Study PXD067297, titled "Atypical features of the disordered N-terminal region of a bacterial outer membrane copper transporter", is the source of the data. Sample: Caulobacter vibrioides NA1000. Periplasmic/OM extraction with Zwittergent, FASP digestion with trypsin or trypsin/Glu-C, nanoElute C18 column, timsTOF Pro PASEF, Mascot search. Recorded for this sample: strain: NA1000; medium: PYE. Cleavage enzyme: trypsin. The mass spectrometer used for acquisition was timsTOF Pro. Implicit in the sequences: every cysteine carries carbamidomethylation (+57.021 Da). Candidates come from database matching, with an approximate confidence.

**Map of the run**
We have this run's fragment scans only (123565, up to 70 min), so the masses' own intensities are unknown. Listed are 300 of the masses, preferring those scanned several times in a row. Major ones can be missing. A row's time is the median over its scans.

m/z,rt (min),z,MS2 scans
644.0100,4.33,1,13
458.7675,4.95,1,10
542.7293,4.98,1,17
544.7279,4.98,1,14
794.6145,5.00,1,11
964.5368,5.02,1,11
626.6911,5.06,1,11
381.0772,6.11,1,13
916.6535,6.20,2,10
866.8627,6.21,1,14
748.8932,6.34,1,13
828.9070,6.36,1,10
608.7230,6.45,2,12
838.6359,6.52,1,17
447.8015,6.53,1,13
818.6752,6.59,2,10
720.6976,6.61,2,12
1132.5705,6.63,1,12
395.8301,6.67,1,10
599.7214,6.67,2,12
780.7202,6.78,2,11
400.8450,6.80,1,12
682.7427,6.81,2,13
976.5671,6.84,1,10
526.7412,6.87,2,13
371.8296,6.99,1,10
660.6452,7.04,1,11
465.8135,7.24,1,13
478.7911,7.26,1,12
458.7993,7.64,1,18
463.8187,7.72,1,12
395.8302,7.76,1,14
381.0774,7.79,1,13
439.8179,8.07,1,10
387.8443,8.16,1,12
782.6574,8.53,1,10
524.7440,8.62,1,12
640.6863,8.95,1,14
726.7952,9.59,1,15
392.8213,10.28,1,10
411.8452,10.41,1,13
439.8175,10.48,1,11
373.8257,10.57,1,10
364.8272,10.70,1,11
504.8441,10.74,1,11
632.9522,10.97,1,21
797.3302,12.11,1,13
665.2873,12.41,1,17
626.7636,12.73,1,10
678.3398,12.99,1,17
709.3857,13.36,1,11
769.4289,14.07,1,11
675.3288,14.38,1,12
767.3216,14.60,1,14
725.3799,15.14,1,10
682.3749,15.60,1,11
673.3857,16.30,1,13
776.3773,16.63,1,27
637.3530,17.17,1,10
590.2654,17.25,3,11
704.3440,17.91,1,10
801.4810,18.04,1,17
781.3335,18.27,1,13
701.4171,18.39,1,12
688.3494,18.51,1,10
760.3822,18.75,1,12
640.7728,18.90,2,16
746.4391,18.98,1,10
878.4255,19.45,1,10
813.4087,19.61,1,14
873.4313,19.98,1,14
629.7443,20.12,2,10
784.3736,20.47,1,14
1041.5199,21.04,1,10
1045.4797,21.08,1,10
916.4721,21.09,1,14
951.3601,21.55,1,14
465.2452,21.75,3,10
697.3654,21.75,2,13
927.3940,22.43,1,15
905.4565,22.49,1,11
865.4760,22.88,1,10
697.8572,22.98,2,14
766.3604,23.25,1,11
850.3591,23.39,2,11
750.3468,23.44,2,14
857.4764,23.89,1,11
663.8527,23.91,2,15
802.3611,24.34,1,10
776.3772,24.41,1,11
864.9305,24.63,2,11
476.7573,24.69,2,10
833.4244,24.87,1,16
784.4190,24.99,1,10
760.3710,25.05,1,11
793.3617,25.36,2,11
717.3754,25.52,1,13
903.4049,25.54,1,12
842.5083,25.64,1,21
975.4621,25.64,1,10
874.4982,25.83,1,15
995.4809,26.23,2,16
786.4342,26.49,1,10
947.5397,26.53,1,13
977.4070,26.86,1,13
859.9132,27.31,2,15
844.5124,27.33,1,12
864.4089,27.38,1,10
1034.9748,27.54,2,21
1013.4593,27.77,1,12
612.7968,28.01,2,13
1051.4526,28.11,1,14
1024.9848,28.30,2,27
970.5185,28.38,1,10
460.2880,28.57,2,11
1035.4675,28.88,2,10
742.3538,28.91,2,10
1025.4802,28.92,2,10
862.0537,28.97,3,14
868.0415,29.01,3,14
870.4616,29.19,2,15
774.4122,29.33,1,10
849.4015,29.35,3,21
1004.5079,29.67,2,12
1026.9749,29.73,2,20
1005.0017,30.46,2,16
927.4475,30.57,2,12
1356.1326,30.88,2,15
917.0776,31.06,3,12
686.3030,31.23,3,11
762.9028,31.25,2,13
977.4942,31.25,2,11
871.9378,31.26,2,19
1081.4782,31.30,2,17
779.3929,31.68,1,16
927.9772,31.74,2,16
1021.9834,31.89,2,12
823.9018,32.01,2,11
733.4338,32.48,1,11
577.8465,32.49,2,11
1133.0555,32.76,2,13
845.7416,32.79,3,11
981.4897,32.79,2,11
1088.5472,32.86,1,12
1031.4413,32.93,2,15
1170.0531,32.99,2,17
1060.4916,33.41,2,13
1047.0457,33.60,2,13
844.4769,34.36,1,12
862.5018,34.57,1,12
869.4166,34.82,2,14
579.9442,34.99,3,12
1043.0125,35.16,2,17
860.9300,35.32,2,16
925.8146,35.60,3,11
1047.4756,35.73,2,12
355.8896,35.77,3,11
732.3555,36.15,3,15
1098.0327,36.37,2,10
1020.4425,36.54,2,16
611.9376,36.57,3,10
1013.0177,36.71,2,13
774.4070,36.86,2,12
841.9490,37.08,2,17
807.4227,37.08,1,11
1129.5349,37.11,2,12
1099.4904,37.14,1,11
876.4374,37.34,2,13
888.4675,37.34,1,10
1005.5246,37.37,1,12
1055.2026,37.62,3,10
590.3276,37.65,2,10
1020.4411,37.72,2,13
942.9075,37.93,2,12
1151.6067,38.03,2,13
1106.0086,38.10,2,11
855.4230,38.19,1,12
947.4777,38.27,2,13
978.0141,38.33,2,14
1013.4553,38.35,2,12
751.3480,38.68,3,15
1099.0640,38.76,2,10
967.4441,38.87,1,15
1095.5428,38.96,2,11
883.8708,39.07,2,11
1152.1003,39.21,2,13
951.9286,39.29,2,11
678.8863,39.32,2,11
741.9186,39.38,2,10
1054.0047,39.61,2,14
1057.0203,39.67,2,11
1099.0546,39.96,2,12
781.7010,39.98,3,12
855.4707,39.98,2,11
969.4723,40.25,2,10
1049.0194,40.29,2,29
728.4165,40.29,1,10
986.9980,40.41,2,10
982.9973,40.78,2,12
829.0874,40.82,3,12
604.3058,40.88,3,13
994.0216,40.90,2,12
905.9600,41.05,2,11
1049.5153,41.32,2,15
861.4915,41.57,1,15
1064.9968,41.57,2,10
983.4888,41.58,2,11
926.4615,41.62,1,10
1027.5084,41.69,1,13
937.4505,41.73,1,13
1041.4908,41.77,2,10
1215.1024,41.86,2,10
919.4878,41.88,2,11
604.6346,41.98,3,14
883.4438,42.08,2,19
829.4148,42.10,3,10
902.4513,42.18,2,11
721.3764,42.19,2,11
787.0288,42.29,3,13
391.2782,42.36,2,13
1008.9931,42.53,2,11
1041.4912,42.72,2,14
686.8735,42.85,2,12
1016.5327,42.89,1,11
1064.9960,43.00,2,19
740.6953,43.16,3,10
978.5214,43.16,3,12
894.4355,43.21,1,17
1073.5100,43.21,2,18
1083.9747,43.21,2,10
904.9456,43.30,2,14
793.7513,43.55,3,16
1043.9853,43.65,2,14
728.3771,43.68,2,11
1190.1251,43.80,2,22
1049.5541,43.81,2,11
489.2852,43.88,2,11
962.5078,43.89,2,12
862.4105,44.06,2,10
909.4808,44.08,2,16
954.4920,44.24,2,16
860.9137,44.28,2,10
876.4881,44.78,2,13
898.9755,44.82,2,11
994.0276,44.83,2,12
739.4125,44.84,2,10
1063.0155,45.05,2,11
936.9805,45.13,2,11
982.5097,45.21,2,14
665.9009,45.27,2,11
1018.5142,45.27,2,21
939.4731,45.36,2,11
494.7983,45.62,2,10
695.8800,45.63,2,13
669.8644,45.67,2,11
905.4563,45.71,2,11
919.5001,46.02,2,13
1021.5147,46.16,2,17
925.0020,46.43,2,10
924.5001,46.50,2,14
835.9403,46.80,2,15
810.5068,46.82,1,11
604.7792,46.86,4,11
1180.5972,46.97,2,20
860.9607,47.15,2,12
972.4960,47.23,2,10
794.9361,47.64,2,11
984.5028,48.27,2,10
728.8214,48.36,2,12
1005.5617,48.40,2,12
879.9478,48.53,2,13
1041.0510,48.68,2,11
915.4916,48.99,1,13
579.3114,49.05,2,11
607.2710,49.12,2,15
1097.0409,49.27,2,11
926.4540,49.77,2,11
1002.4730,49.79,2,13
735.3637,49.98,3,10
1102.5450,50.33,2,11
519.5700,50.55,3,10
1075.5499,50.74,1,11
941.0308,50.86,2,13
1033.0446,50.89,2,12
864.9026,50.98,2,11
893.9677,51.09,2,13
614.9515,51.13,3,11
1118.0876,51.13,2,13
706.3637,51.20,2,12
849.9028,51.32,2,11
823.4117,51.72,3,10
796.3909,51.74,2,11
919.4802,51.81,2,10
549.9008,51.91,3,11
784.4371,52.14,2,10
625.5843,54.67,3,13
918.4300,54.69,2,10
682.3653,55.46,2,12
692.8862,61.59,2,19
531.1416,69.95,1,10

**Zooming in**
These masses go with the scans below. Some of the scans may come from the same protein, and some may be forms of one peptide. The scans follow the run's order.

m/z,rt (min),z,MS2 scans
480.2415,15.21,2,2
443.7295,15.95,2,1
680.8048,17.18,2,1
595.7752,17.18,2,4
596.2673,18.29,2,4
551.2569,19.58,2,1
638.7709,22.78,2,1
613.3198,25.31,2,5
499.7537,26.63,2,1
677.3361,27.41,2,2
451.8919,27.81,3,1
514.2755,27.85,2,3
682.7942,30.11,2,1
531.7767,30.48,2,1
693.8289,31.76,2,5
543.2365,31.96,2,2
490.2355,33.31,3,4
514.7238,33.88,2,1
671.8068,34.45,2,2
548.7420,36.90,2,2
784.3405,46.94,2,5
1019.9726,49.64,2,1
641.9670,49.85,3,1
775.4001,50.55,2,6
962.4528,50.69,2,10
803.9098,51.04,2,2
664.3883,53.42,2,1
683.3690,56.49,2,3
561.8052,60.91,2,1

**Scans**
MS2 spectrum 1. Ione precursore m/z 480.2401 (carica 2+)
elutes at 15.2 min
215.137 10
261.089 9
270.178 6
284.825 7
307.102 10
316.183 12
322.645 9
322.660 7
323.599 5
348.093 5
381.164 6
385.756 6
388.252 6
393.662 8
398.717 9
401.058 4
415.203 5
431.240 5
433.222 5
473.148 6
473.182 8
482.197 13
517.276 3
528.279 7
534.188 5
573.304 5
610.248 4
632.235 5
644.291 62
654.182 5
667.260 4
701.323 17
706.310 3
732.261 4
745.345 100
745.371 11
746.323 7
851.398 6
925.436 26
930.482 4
Candidate peptides: not identified

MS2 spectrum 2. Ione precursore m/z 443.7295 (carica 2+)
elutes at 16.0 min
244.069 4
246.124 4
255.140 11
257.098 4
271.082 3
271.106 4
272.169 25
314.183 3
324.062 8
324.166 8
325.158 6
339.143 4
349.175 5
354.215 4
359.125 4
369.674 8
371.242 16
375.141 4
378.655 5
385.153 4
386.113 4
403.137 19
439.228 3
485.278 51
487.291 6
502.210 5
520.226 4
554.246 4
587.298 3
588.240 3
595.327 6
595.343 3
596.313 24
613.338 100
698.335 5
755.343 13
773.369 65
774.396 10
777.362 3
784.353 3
Candidate peptides:
  ICQNVPR | 99%
Protein: Isocitrate dehydrogenase [NADP] (CCNA_02607, A0A0H3C9I5)
Assignments:
- a2, 246.12
- y2-NH3, 255.14
- y2, 272.17
- y3-NH3, 354.22
- y3, 371.24
- b3-NH3, 385.15
- int CQN, 403.14
- int QNVP, 439.23
- y4, 485.28
- y5-NH3, 596.31
- y5, 613.34
- y6, 773.37

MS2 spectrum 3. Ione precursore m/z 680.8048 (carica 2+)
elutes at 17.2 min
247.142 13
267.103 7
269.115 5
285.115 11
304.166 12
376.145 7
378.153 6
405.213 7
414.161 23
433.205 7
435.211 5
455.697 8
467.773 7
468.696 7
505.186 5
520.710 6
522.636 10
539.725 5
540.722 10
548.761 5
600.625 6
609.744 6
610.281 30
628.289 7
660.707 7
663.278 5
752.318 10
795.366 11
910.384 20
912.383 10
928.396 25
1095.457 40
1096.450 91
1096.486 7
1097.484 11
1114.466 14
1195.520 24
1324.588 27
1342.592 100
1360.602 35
Candidate peptides:
  FVGEDGQTIEHE | 99%
Protein: Isocitrate dehydrogenase [NADP] (CCNA_02607, A0A0H3C9I5)
Assignments:
- b2, 247.14
- y2-H2O, 267.10
- y2, 285.12
- b3, 304.17
- a4, 405.21
- y3, 414.16
- b4, 433.21
- y8-H2O²⁺, 455.70
- y9-NH3²⁺, 520.71
- y5-H2O, 610.28
- y5, 628.29
- y7-H2O, 795.37
- y8-H2O, 910.38
- y8, 928.40
- y10-H2O, 1096.45
- y10, 1114.47
- b11-H2O, 1195.52
- precursor, 1360.60

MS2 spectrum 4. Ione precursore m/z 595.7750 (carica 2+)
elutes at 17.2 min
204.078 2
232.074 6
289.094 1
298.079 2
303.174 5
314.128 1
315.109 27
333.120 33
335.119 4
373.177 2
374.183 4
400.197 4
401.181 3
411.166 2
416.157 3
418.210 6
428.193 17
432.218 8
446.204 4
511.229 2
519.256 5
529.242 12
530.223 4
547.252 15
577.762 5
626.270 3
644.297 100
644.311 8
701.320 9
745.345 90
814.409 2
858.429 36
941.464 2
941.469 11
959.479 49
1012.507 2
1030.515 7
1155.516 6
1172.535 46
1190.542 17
Candidate peptides:
  CATITPDEQR | 99%
Protein: Isocitrate dehydrogenase [NADP] (CCNA_02607, A0A0H3C9I5)
Assignments:
- a2, 204.08
- b2, 232.07
- y2, 303.17
- b3-H2O, 315.11
- b3, 333.12
- y6²⁺, 373.18
- a4, 418.21
- b4-H2O, 428.19
- y3, 432.22
- b4, 446.20
- a5, 519.26
- b5-H2O, 529.24
- y4-NH3, 530.22
- b5, 547.25
- y5, 644.30
- b6, 644.31
- y6, 745.35
- y7, 858.43
- y8-H2O, 941.47
- y8, 959.48
- y9-H2O, 1012.51
- y9, 1030.52
- precursor, 1190.54

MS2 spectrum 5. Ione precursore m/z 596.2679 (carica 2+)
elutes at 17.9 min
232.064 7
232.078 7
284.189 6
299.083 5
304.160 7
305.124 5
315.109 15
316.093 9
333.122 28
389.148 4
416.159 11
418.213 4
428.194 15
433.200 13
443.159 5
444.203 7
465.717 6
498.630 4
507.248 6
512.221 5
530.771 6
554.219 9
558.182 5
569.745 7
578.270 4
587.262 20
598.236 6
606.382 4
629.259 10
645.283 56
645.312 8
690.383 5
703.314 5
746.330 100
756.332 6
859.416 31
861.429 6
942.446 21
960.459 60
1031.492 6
Against scan 4, the neutral mass is about 0.99 Da heavier. The peaks in common include that scan's b2 and b3. Shifted by that mass: that scan's y2 to 304.16, y3 to 433.20, y5 to 645.28, y6 to 746.33, y7 to 859.42.
Candidate peptides:
  CATITPDEQ(deam)R | 99%
Protein: Isocitrate dehydrogenase [NADP] (CCNA_02607, A0A0H3C9I5)
Assignments:
- b2, 232.08
- y2, 304.16
- a3, 305.12
- b3-H2O, 315.11
- b3, 333.12
- b4-H2O, 428.19
- y3, 433.20
- y9-H2O²⁺, 507.25
- precursor-H2O²⁺, 587.26
- y5, 645.28
- y6, 746.33
- y7, 859.42
- y8-H2O, 942.45
- y8, 960.46
- y9, 1031.49

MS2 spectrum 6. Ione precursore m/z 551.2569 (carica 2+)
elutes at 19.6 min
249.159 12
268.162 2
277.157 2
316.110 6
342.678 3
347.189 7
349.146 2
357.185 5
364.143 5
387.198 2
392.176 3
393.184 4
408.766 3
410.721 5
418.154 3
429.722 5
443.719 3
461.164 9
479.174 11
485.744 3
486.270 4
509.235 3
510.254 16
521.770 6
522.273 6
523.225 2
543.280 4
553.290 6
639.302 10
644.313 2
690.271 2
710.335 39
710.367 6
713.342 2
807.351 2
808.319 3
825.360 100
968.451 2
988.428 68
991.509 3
Candidate peptides:
  IYDAEYAEK | 99%
Protein: Isocitrate dehydrogenase [NADP] (CCNA_02607, A0A0H3C9I5)
Assignments:
- a2, 249.16
- b2, 277.16
- y3, 347.19
- b3, 392.18
- int YDAE, 479.17
- y4, 510.25
- y5, 639.30
- y6, 710.34
- y7-H2O, 807.35
- y7, 825.36
- y8, 988.43

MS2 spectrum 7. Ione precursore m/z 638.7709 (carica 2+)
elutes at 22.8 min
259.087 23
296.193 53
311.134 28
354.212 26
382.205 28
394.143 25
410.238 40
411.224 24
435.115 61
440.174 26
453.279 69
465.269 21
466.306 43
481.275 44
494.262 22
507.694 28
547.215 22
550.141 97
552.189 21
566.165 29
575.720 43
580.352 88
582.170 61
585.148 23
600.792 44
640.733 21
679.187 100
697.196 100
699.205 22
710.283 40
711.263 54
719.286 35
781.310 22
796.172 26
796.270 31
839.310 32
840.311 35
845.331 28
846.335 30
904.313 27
Candidate peptides:
  VANPVVDM(ox)DGDE | 65%
  something else | 35%
Protein: Isocitrate dehydrogenase [NADP] (CCNA_02607, A0A0H3C9I5), if the peptide is right
Assignments:
- int PVV, 296.19
- a4, 354.21
- b4, 382.21
- int NPVV, 410.24
- int PVVD, 411.22
- int DM(ox)DG, 435.12
- a5, 453.28
- b5, 481.28
- b6, 580.35
- y5, 582.17
- y6-H2O, 679.19
- y6, 697.20
- y7, 796.27

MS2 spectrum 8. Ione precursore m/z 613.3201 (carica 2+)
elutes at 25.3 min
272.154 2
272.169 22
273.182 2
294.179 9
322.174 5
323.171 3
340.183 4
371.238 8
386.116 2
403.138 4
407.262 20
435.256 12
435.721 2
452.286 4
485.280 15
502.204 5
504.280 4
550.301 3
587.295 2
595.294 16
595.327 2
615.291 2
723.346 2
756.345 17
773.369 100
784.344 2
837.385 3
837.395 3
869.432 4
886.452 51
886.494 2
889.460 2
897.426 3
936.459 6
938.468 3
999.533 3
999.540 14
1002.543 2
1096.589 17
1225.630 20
Relative to scan 2, the neutral mass is about 339.18 Da heavier. Shared peaks include that scan's y2, y3, y4 and y6.
Candidate peptides:
  EPIICQNVPR | 99%
Protein: Isocitrate dehydrogenase [NADP] (CCNA_02607, A0A0H3C9I5)
Assignments:
- y2, 272.17
- b3-H2O, 322.17
- b3, 340.18
- y3, 371.24
- int CQN, 403.14
- b4-H2O, 435.26
- y4, 485.28
- int CQNV, 502.20
- b6-H2O, 723.35
- y6-NH3, 756.35
- y6, 773.37
- b7-H2O, 837.40
- y7-NH3, 869.43
- y7, 886.45
- b8-H2O, 936.46
- y8, 999.54
- y9, 1096.59
- precursor, 1225.63

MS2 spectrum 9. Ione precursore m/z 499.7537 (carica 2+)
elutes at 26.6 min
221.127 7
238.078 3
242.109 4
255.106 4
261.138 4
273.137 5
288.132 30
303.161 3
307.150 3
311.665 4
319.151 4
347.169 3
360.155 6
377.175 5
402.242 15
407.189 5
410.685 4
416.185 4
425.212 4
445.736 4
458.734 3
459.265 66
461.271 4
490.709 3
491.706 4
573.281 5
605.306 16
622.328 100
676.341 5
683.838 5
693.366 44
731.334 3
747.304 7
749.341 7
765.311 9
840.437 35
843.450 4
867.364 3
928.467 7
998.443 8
Candidate peptides:
  ASFAYGLNR | 99%
Protein: Isocitrate dehydrogenase [NADP] (CCNA_02607, A0A0H3C9I5)
Assignments:
- b3-H2O, 288.13
- y5-NH3²⁺, 303.16
- y5²⁺, 311.67
- b4, 377.18
- y3, 402.24
- y4, 459.27
- y5-NH3, 605.31
- y5, 622.33
- y6-NH3, 676.34
- y6, 693.37
- y7, 840.44

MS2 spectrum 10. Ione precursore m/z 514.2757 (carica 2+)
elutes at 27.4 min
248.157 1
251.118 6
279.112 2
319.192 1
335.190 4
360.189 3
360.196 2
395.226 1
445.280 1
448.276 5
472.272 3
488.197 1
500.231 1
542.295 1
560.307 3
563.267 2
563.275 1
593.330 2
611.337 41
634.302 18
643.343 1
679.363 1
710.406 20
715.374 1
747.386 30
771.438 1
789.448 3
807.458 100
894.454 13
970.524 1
Candidate peptides:
  GYPVYLSTK | 99%
Protein: Isocitrate dehydrogenase [NADP] (CCNA_02607, A0A0H3C9I5)
Assignments:
- y2, 248.16
- y3, 335.19
- int YPV, 360.19
- y7-H2O²⁺, 395.23
- y4, 448.28
- int PVYLS, 560.31
- y5-H2O, 593.33
- y5, 611.34
- y6, 710.41
- y7-H2O, 789.45
- y7, 807.46
- y8, 970.52

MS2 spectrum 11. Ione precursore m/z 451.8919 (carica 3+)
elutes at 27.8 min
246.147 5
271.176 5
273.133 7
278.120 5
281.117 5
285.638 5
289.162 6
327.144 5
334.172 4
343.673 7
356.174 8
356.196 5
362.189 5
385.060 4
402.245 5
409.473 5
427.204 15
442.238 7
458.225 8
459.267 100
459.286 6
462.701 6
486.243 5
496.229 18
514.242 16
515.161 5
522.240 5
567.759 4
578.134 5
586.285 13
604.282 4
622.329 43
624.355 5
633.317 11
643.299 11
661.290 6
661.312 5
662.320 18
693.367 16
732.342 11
Relative to scan 9, this peptide measures about 355.16 Da heavier. Recurring here: scan 9's y3, y4, y5 and y6. Moved by the same mass: that scan's b4 to 732.34 (b7 here).
Candidate peptides:
  FAHASFAYGLNR | 99%
Protein: Isocitrate dehydrogenase [NADP] (CCNA_02607, A0A0H3C9I5)
Assignments:
- y2, 289.16
- b3, 356.17
- y3, 402.25
- b4, 427.20
- y4-NH3, 442.24
- y4, 459.27
- a5, 486.24
- b5-H2O, 496.23
- b5, 514.24
- y5, 622.33
- a6, 633.32
- b6-H2O, 643.30
- b6, 661.31
- y6, 693.37
- b7, 732.34

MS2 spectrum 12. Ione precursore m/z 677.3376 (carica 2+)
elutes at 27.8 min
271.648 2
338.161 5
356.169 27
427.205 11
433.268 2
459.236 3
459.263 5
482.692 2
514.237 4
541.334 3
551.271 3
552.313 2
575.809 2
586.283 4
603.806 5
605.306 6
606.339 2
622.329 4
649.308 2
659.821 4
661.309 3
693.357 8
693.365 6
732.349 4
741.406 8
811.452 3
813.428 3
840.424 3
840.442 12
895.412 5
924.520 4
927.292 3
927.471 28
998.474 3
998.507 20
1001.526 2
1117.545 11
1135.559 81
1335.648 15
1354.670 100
Same neutral mass as scan 11, in a different charge state and at about the same time. The peaks in common include scan 11's b3, b4, b5, b6, b7, y4, y5 and y6.
Candidate peptides:
  FAHASFAYGLNR | 99%
Protein: Isocitrate dehydrogenase [NADP] (CCNA_02607, A0A0H3C9I5)
Assignments:
- b3-H2O, 338.16
- b3, 356.17
- b4, 427.21
- y4, 459.26
- b5, 514.24
- y11²⁺, 603.81
- y5-NH3, 605.31
- y5, 622.33
- b6, 661.31
- y6, 693.37
- b7, 732.35
- y7, 840.44
- b8, 895.41
- y8, 927.47
- y9, 998.51
- y10-H2O, 1117.55
- y10, 1135.56

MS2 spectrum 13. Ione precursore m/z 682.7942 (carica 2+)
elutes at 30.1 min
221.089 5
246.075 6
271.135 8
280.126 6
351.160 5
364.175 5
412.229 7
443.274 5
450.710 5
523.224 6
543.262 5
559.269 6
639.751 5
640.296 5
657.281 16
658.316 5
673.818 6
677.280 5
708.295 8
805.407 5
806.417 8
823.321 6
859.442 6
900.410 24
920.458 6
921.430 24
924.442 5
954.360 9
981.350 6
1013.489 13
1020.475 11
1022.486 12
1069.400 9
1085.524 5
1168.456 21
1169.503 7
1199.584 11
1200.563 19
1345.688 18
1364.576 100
Candidate peptides:
  PVVDMDGDEMTR | 90%
Protein: Isocitrate dehydrogenase [NADP] (CCNA_02607, A0A0H3C9I5)
Assignments:
- y6, 708.30
- y7, 823.32
- y8, 954.36
- y10, 1168.46
- precursor, 1364.58

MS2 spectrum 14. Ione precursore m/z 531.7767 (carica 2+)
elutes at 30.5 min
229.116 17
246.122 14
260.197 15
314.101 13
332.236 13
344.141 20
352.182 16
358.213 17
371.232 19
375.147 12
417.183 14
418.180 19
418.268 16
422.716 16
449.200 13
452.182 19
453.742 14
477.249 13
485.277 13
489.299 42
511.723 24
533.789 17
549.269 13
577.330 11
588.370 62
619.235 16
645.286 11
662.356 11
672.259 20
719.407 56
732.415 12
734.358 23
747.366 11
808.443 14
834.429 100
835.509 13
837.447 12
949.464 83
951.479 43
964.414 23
Candidate peptides:
  IDDMVASALK | 99%
Protein: Isocitrate dehydrogenase [NADP] (CCNA_02607, A0A0H3C9I5)
Assignments:
- b2, 229.12
- y2, 260.20
- b3, 344.14
- y4, 418.27
- y5, 489.30
- y6, 588.37
- b6, 645.29
- y7, 719.41
- y8, 834.43
- y9, 949.46

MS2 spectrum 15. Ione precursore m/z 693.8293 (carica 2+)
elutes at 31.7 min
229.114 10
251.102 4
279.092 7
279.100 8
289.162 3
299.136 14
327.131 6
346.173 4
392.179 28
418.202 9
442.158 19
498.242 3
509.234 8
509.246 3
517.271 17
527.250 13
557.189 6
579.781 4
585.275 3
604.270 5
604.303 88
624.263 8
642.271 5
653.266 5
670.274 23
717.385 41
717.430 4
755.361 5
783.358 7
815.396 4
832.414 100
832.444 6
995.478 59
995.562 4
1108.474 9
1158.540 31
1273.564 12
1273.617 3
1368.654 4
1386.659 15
Candidate peptides:
  LDYYDLSVENR | 99%
Protein: Isocitrate dehydrogenase [NADP] (CCNA_02607, A0A0H3C9I5)
Assignments:
- b2, 229.11
- y2, 289.16
- int YY-CO, 299.14
- int YY, 327.13
- b3, 392.18
- y3, 418.20
- int DYY, 442.16
- y8²⁺, 498.24
- y4, 517.27
- int DYYD, 557.19
- y9²⁺, 579.78
- y5, 604.30
- a5, 642.27
- b5, 670.27
- y6, 717.39
- a6, 755.36
- b6, 783.36
- y7-NH3, 815.40
- y7, 832.41
- y8, 995.48
- y9, 1158.54
- y10, 1273.56
- precursor, 1386.66

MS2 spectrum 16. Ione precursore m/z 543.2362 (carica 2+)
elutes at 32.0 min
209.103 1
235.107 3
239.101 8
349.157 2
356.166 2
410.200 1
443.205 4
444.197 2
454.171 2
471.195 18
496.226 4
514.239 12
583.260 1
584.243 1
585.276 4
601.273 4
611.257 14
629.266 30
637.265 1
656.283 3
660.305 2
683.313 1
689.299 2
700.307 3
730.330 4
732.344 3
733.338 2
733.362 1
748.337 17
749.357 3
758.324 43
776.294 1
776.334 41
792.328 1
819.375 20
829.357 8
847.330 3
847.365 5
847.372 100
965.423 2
Candidate peptides:
  DFAHASFAYG | 75%
  something else | 25%
Protein: Isocitrate dehydrogenase [NADP] (CCNA_02607, A0A0H3C9I5), if the peptide is right
Assignments:
- int AH, 209.10
- a2, 235.11
- y2, 239.10
- a4, 443.21
- b4, 471.20
- a6, 601.27
- b6-H2O, 611.26
- b6, 629.27
- a7, 748.34
- b7-H2O, 758.32
- b7, 776.33
- a8, 819.38
- b8-H2O, 829.36
- b8, 847.37

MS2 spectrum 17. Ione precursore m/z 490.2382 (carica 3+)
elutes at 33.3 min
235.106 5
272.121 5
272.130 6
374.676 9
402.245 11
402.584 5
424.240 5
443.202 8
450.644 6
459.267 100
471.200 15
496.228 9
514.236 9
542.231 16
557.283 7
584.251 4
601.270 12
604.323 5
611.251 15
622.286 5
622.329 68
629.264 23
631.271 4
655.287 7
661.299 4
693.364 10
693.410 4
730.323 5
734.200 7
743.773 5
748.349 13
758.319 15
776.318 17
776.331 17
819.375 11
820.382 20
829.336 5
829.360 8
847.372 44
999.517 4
Relative to scan 12, this peptide measures about 115.03 Da heavier. Recurring here: scan 12's y4, y5 and y6. Shifted by that mass: that scan's b3 to 471.20 (b4 here), b4 to 542.23 (b5 here), b5 to 629.26 (b6 here), b6 to 776.33 (b7 here), b7 to 847.37 (b8 here).
Candidate peptides:
  DFAHASFAYGLNR | 99%
Protein: Isocitrate dehydrogenase [NADP] (CCNA_02607, A0A0H3C9I5)
Assignments:
- a2, 235.11
- y2-NH3, 272.13
- y3, 402.25
- a4, 443.20
- y4, 459.27
- b4, 471.20
- a5, 514.24
- b5, 542.23
- a6, 601.27
- b6-H2O, 611.25
- y5, 622.33
- b6, 629.26
- y6, 693.36
- b7-H2O, 758.32
- b7, 776.33
- a8, 819.38
- b8-H2O, 829.36
- b8, 847.37

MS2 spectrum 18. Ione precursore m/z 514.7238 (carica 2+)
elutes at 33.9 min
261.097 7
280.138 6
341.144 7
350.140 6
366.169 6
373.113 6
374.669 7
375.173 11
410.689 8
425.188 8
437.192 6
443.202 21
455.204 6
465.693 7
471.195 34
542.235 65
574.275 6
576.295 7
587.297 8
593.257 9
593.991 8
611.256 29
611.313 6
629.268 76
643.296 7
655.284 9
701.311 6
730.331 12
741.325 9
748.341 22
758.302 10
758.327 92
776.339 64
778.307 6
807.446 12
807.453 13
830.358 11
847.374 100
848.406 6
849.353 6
Relative to scan 17, the neutral mass is about 440.26 Da lighter. The peaks in common include that scan's b4, b5, b6, b7 and b8.
Candidate peptides:
  DFAHASFAY | 98%
Protein: Isocitrate dehydrogenase [NADP] (CCNA_02607, A0A0H3C9I5)
Assignments:
- int AHA, 280.14
- y7-H2O²⁺, 374.67
- a4, 443.20
- b4, 471.20
- b5, 542.24
- b6-H2O, 611.26
- b6, 629.27
- y7-H2O, 748.34
- b7-H2O, 758.33
- b7, 776.34
- b8, 847.37

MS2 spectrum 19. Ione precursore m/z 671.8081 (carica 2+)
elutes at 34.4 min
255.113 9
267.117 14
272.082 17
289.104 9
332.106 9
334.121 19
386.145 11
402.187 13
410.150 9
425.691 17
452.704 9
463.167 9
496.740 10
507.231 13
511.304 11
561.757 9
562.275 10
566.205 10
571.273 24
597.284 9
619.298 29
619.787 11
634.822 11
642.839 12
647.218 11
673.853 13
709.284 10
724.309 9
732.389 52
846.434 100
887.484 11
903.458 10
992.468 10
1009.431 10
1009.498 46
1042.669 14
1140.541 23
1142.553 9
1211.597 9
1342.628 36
Candidate peptides:
  MAMYNLDESIR | 99%
Protein: Isocitrate dehydrogenase [NADP] (CCNA_02607, A0A0H3C9I5)
Assignments:
- b3, 334.12
- y8-NH3²⁺, 496.74
- y9-H2O²⁺, 561.76
- y10-H2O²⁺, 597.28
- y5, 619.30
- b6, 724.31
- y6, 732.39
- y7, 846.43
- y8-NH3, 992.47
- y8, 1009.50
- y9, 1140.54

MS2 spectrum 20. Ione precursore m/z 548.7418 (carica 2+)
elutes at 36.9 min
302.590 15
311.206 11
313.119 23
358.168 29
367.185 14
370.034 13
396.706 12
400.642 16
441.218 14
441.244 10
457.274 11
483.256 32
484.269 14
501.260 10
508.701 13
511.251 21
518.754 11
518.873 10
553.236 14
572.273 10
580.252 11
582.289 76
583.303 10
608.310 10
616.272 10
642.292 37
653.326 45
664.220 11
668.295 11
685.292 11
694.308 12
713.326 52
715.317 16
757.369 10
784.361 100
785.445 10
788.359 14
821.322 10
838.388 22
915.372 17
Candidate peptides:
  APDAGVAMAMY | 98%
Protein: Isocitrate dehydrogenase [NADP] (CCNA_02607, A0A0H3C9I5)
Assignments:
- y2, 313.12
- a6, 483.26
- b6, 511.25
- b7, 582.29
- y6, 685.29
- b8, 713.33
- b9, 784.36

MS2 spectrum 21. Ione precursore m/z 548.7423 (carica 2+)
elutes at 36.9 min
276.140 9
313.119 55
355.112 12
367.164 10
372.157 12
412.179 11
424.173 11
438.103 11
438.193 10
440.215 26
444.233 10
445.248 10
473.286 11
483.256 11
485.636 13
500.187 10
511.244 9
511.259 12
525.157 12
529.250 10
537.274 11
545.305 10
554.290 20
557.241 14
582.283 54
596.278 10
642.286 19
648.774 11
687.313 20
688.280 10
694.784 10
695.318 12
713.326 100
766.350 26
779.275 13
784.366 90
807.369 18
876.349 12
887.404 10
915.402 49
Same precursor as scan 20 and at about the same time. Shared peaks include scan 20's b6, b7, b8, b9 and y2.
Candidate peptides:
  APDAGVAMAMY | 98%
Protein: Isocitrate dehydrogenase [NADP] (CCNA_02607, A0A0H3C9I5)
Assignments:
- y2, 313.12
- b5, 412.18
- a6, 483.26
- b6, 511.24
- a7, 554.29
- b7, 582.28
- b8-H2O, 695.32
- b8, 713.33
- b9-H2O, 766.35
- b9, 784.37
- a10, 887.40
- b10, 915.40

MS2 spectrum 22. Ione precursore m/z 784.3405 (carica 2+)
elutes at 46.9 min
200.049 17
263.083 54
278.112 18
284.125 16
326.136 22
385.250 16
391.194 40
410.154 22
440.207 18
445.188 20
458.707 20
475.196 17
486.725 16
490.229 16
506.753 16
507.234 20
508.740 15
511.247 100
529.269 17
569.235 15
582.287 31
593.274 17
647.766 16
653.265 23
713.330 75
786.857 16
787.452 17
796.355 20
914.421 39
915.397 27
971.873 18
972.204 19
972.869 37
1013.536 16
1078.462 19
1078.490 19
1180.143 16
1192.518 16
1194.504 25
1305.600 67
Against scan 21, the neutral mass is about 471.20 Da heavier. The peaks in common include that scan's b6, b7, b8 and b10.
Candidate peptides:
  APDAGVAMAMYNLDE | 99%
Protein: Isocitrate dehydrogenase [NADP] (CCNA_02607, A0A0H3C9I5)
Assignments:
- y2, 263.08
- int YN, 278.11
- b3, 284.13
- int YNL, 391.19
- b6, 511.25
- b7, 582.29
- y5, 653.27
- b8, 713.33
- b10, 915.40
- b11, 1078.46
- b12, 1192.52
- b13, 1305.60

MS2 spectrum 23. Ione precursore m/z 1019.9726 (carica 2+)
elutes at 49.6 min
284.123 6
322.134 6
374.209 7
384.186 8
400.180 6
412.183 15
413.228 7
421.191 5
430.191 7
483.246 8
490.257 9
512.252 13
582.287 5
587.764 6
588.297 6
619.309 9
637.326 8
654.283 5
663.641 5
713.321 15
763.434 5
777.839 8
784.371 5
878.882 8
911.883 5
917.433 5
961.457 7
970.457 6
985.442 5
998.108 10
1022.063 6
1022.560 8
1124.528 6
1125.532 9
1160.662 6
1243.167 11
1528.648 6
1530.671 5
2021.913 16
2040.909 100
Relative to scan 22, the neutral mass is about 471.26 Da heavier. Shared peaks include that scan's b3, b7 and b8. Shifted by that mass: that scan's y5 to 1124.53 (y9 here).
Candidate peptides:
  APDAGVAMAMYNLDESIRD | 90%
Protein: Isocitrate dehydrogenase [NADP] (CCNA_02607, A0A0H3C9I5)
Assignments:
- b3, 284.12
- a5, 384.19
- b5, 412.18
- y4, 490.26
- b7, 582.29
- y5, 619.31
- b8, 713.32
- b9, 784.37
- y8, 961.46
- y9, 1124.53
- y13, 1528.65

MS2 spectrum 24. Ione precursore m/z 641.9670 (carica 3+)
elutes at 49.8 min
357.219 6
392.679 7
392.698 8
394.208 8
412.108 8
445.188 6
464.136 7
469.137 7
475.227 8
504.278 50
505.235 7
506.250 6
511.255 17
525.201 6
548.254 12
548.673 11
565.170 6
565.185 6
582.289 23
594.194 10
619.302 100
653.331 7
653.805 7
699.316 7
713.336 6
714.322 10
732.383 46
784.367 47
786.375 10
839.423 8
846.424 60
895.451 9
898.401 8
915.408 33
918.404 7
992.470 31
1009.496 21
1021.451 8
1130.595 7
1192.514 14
Relative to scan 23, this peptide measures about 115.05 Da lighter. The peaks in common include that scan's b7, b8 and b9. Shifted by that mass: that scan's y9 to 1009.50 (y8 here).
Candidate peptides:
  APDAGVAMAMYNLDESIR | 99%
Protein: Isocitrate dehydrogenase [NADP] (CCNA_02607, A0A0H3C9I5)
Assignments:
- y4, 504.28
- b6, 511.26
- b7, 582.29
- y5, 619.30
- b8, 713.34
- y6, 732.38
- b9, 784.37
- b10, 915.41
- y8-NH3, 992.47
- y8, 1009.50
- b12, 1192.51

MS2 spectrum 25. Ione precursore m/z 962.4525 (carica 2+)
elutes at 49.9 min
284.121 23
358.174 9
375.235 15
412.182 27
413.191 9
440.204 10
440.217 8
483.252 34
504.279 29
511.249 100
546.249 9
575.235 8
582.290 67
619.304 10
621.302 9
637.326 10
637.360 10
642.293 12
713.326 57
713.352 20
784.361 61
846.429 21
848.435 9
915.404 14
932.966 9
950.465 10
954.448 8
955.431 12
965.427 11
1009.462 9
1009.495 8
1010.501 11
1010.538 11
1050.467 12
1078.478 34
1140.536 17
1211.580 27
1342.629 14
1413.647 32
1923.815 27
Same neutral mass as scan 24, at another charge and at about the same time. The peaks in common include that scan's b6, b7, b8, b9, b10, y4, y5 and y8.
Candidate peptides:
  APDAGVAMAMYNLDESIR | 95%
Protein: Isocitrate dehydrogenase [NADP] (CCNA_02607, A0A0H3C9I5)
Assignments:
- b3, 284.12
- y3, 375.24
- b5, 412.18
- a6, 483.25
- y4, 504.28
- b6, 511.25
- b7, 582.29
- y5, 619.30
- b8, 713.33
- b9, 784.36
- y7, 846.43
- b10, 915.40
- y8, 1009.50
- a11, 1050.47
- b11, 1078.48
- y9, 1140.54
- y10, 1211.58
- y11, 1342.63
- y12, 1413.65

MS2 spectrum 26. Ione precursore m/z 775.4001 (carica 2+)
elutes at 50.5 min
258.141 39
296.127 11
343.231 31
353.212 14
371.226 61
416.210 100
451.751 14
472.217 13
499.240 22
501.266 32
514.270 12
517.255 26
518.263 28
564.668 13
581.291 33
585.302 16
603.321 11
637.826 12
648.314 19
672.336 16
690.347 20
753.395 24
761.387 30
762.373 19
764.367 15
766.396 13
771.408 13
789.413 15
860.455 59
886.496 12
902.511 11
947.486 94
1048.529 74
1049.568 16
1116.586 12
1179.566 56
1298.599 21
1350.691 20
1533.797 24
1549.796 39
Candidate peptides:
  SLGLMTSVLMTPDGK | 99%
Protein: Isocitrate dehydrogenase [NADP] (CCNA_02607, A0A0H3C9I5)
Assignments:
- b3, 258.14
- a4, 343.23
- b4-H2O, 353.21
- b4, 371.23
- y4, 416.21
- y5, 517.26
- y11-H2O²⁺, 581.29
- b6-H2O, 585.30
- b6, 603.32
- y12-H2O²⁺, 637.83
- y6, 648.31
- b7-H2O, 672.34
- b7, 690.35
- y7, 761.39
- precursor-H2O²⁺, 766.40
- b8-H2O, 771.41
- b8, 789.41
- y8, 860.46
- b9, 902.51
- y9, 947.49
- y10, 1048.53
- b11-H2O, 1116.59
- y11, 1179.57
- precursor, 1549.80

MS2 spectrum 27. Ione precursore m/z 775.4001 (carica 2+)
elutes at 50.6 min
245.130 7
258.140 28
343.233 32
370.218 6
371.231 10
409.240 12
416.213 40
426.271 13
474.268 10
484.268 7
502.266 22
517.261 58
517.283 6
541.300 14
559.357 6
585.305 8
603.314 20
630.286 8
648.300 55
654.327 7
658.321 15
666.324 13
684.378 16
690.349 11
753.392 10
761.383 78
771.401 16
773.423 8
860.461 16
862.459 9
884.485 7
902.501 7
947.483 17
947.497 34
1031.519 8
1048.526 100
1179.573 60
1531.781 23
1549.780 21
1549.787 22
Same precursor as scan 26 and at about the same time. Recurring here: that scan's y4, y5, y6, y7, y8, y9, y10 and y11.
Candidate peptides:
  SLGLMTSVLMTPDGK | 99%
Protein: Isocitrate dehydrogenase [NADP] (CCNA_02607, A0A0H3C9I5)
Assignments:
- int LM, 245.13
- b3, 258.14
- a4, 343.23
- b4, 371.23
- y4, 416.21
- b5, 502.27
- y5, 517.26
- b6-H2O, 585.31
- b6, 603.31
- y6-H2O, 630.29
- y6, 648.30
- b7, 690.35
- y7, 761.38
- b8-H2O, 771.40
- y8, 860.46
- b9-H2O, 884.49
- b9, 902.50
- y9, 947.48
- y10-NH3, 1031.52
- y10, 1048.53
- y11, 1179.57
- precursor, 1549.79

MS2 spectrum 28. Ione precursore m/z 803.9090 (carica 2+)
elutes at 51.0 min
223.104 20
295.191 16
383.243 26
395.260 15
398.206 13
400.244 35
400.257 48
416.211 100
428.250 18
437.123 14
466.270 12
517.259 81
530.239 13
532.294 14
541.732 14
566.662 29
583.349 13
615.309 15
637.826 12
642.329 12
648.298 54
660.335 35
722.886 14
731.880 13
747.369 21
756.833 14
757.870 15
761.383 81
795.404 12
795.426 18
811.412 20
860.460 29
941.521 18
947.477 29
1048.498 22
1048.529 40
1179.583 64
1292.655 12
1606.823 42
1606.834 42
Relative to scan 26, the neutral mass is about 57.02 Da heavier. Shared peaks include scan 26's y4, y5, y6, y7, y8, y9 and y10. Shifted by that mass: that scan's b4 to 428.25 (b5 here), b6 to 660.34 (b7 here), b7 to 747.37 (b8 here).
Candidate peptides:
  GSLGLMTSVLMTPDGK | 99%
Protein: Isocitrate dehydrogenase [NADP] (CCNA_02607, A0A0H3C9I5)
Assignments:
- y4-H2O, 398.21
- y4, 416.21
- b5, 428.25
- y5, 517.26
- y12-H2O²⁺, 637.83
- b7-H2O, 642.33
- y6, 648.30
- b7, 660.34
- y14-H2O²⁺, 722.89
- y14²⁺, 731.88
- b8, 747.37
- y7, 761.38
- precursor-NH3²⁺, 795.40
- y8, 860.46
- y9, 947.48
- y10, 1048.53
- y12, 1292.66

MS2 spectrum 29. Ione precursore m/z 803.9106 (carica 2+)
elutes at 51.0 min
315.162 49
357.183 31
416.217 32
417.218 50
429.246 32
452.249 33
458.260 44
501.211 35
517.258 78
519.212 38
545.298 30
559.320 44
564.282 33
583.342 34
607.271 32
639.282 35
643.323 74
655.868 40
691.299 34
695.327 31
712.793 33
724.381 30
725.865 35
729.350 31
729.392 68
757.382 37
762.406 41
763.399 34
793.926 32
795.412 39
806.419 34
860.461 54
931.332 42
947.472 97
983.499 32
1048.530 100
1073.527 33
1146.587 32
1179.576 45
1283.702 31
Same precursor as scan 28 and at about the same time. Recurring here: scan 28's y4, y5, y8, y9 and y10.
Candidate peptides:
  GSLGLMTSVLMTPDGK | 90%
Protein: Isocitrate dehydrogenase [NADP] (CCNA_02607, A0A0H3C9I5)
Assignments:
- b4, 315.16
- y4, 416.22
- y5, 517.26
- b8-H2O, 729.35
- precursor-NH3²⁺, 795.41
- y8, 860.46
- y9, 947.47
- y10, 1048.53
- y11, 1179.58

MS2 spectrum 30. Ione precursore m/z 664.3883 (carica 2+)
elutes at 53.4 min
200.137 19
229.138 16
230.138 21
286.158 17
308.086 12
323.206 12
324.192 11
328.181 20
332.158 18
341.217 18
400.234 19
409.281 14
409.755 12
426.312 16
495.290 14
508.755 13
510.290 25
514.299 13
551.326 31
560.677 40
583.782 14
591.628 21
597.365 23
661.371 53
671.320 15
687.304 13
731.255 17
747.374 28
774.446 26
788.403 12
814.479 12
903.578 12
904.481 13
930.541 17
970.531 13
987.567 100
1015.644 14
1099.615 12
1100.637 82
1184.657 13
Candidate peptides:
  NILGGVIFREPI | 99%
Protein: Isocitrate dehydrogenase [NADP] (CCNA_02607, A0A0H3C9I5)
Assignments:
- a2, 200.14
- b3-H2O, 323.21
- b3-NH3, 324.19
- b3, 341.22
- y4, 514.30
- y5, 661.37
- y6, 774.45
- b8, 814.48
- y8, 930.54
- y9-NH3, 970.53
- y9, 987.57
- b10, 1099.62
- y10, 1100.64

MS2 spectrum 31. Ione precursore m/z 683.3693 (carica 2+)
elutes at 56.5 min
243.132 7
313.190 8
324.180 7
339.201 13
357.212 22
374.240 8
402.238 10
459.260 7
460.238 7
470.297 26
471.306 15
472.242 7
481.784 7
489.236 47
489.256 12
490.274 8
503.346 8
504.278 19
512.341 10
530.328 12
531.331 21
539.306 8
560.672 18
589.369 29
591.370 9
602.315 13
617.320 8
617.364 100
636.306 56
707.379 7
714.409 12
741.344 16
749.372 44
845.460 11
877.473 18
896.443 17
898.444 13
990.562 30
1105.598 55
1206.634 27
Candidate peptides:
  DKLIFPYLDLE | 99%
Protein: Isocitrate dehydrogenase [NADP] (CCNA_02607, A0A0H3C9I5)
Assignments:
- y2-H2O, 243.13
- b3-H2O, 339.20
- b3, 357.21
- int LIF, 374.24
- b4, 470.30
- int PYLD, 489.24
- y4, 489.26
- a5, 589.37
- int PYLDL, 602.32
- b5, 617.36
- b6, 714.41
- y6, 749.37
- b7, 877.47
- y7, 896.44
- b8, 990.56
- b9, 1105.60

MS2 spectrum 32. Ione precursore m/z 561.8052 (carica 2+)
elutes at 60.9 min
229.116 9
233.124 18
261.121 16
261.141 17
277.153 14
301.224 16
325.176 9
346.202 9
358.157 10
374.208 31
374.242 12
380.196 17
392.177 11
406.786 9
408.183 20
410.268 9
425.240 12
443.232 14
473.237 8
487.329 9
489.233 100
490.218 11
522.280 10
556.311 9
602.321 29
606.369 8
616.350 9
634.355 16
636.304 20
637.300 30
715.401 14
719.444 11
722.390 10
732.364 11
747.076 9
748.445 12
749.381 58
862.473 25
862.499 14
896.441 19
Against scan 31, this peptide measures about 243.13 Da lighter. Shared peaks include that scan's y6 and y7. Shifted by that mass: scan 31's b5 to 374.24 (b3 here), b7 to 634.36 (b5 here), b9 to 862.47 (b7 here).
Candidate peptides:
  LIFPYLDLE | 95%
Protein: Isocitrate dehydrogenase [NADP] (CCNA_02607, A0A0H3C9I5)
Assignments:
- y2, 261.14
- y3-H2O, 358.16
- int PYL, 374.21
- b3, 374.24
- int PYLD, 489.23
- int PYLDL, 602.32
- b5-H2O, 616.35
- b5, 634.36
- y6, 749.38
- b7, 862.47
- y7, 896.44

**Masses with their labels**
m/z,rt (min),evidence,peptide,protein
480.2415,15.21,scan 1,unlabelled,-
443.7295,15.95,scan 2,ICQNVPR,Isocitrate dehydrogenase [NADP] (A0A0H3C9I5)
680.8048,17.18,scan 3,FVGEDGQTIEHE,Isocitrate dehydrogenase [NADP] (A0A0H3C9I5)
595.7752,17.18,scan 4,CATITPDEQR,Isocitrate dehydrogenase [NADP] (A0A0H3C9I5)
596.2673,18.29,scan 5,CATITPDEQ(deam)R,Isocitrate dehydrogenase [NADP] (A0A0H3C9I5)
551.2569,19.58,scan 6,IYDAEYAEK,Isocitrate dehydrogenase [NADP] (A0A0H3C9I5)
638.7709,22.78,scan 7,VANPVVDM(ox)DGDE (uncertain),"Isocitrate dehydrogenase [NADP] (A0A0H3C9I5), if the peptide is right"
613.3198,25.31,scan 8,EPIICQNVPR,Isocitrate dehydrogenase [NADP] (A0A0H3C9I5)
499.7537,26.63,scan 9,ASFAYGLNR,Isocitrate dehydrogenase [NADP] (A0A0H3C9I5)
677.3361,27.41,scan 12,FAHASFAYGLNR,Isocitrate dehydrogenase [NADP] (A0A0H3C9I5)
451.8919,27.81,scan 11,FAHASFAYGLNR,Isocitrate dehydrogenase [NADP] (A0A0H3C9I5)
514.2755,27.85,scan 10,GYPVYLSTK,Isocitrate dehydrogenase [NADP] (A0A0H3C9I5)
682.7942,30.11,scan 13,PVVDMDGDEMTR,Isocitrate dehydrogenase [NADP] (A0A0H3C9I5)
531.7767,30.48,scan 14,IDDMVASALK,Isocitrate dehydrogenase [NADP] (A0A0H3C9I5)
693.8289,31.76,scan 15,LDYYDLSVENR,Isocitrate dehydrogenase [NADP] (A0A0H3C9I5)
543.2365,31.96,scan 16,DFAHASFAYG (uncertain),"Isocitrate dehydrogenase [NADP] (A0A0H3C9I5), if the peptide is right"
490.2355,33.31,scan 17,DFAHASFAYGLNR,Isocitrate dehydrogenase [NADP] (A0A0H3C9I5)
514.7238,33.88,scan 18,DFAHASFAY,Isocitrate dehydrogenase [NADP] (A0A0H3C9I5)
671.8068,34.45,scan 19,MAMYNLDESIR,Isocitrate dehydrogenase [NADP] (A0A0H3C9I5)
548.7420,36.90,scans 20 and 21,APDAGVAMAMY,Isocitrate dehydrogenase [NADP] (A0A0H3C9I5)
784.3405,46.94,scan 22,APDAGVAMAMYNLDE,Isocitrate dehydrogenase [NADP] (A0A0H3C9I5)
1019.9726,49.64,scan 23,APDAGVAMAMYNLDESIRD,Isocitrate dehydrogenase [NADP] (A0A0H3C9I5)
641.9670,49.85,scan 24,APDAGVAMAMYNLDESIR,Isocitrate dehydrogenase [NADP] (A0A0H3C9I5)
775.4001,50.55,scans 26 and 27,SLGLMTSVLMTPDGK,Isocitrate dehydrogenase [NADP] (A0A0H3C9I5)
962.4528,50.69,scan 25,APDAGVAMAMYNLDESIR,Isocitrate dehydrogenase [NADP] (A0A0H3C9I5)
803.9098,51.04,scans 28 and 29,GSLGLMTSVLMTPDGK,Isocitrate dehydrogenase [NADP] (A0A0H3C9I5)
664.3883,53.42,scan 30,NILGGVIFREPI,Isocitrate dehydrogenase [NADP] (A0A0H3C9I5)
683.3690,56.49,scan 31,DKLIFPYLDLE,Isocitrate dehydrogenase [NADP] (A0A0H3C9I5)
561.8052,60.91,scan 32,LIFPYLDLE,Isocitrate dehydrogenase [NADP] (A0A0H3C9I5)

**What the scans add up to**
- Scans 2, 3, 4, 5, 6, 8, 9, 10, 11, 12, 13, 14, 15, 17, 18, 19, 20, 21, 22, 23, 24, 25, 26, 27, 28, 29, 30, 31 and 32: 23 peptides of Isocitrate dehydrogenase [NADP] (CCNA_02607, A0A0H3C9I5). These scans cover residues 9-20, 28-49, 73-82, 101-119, 156-167, 171-210, 228-236, 249-258 and 284-299 of its 403 residues. Scans 7 and 16 may belong here too.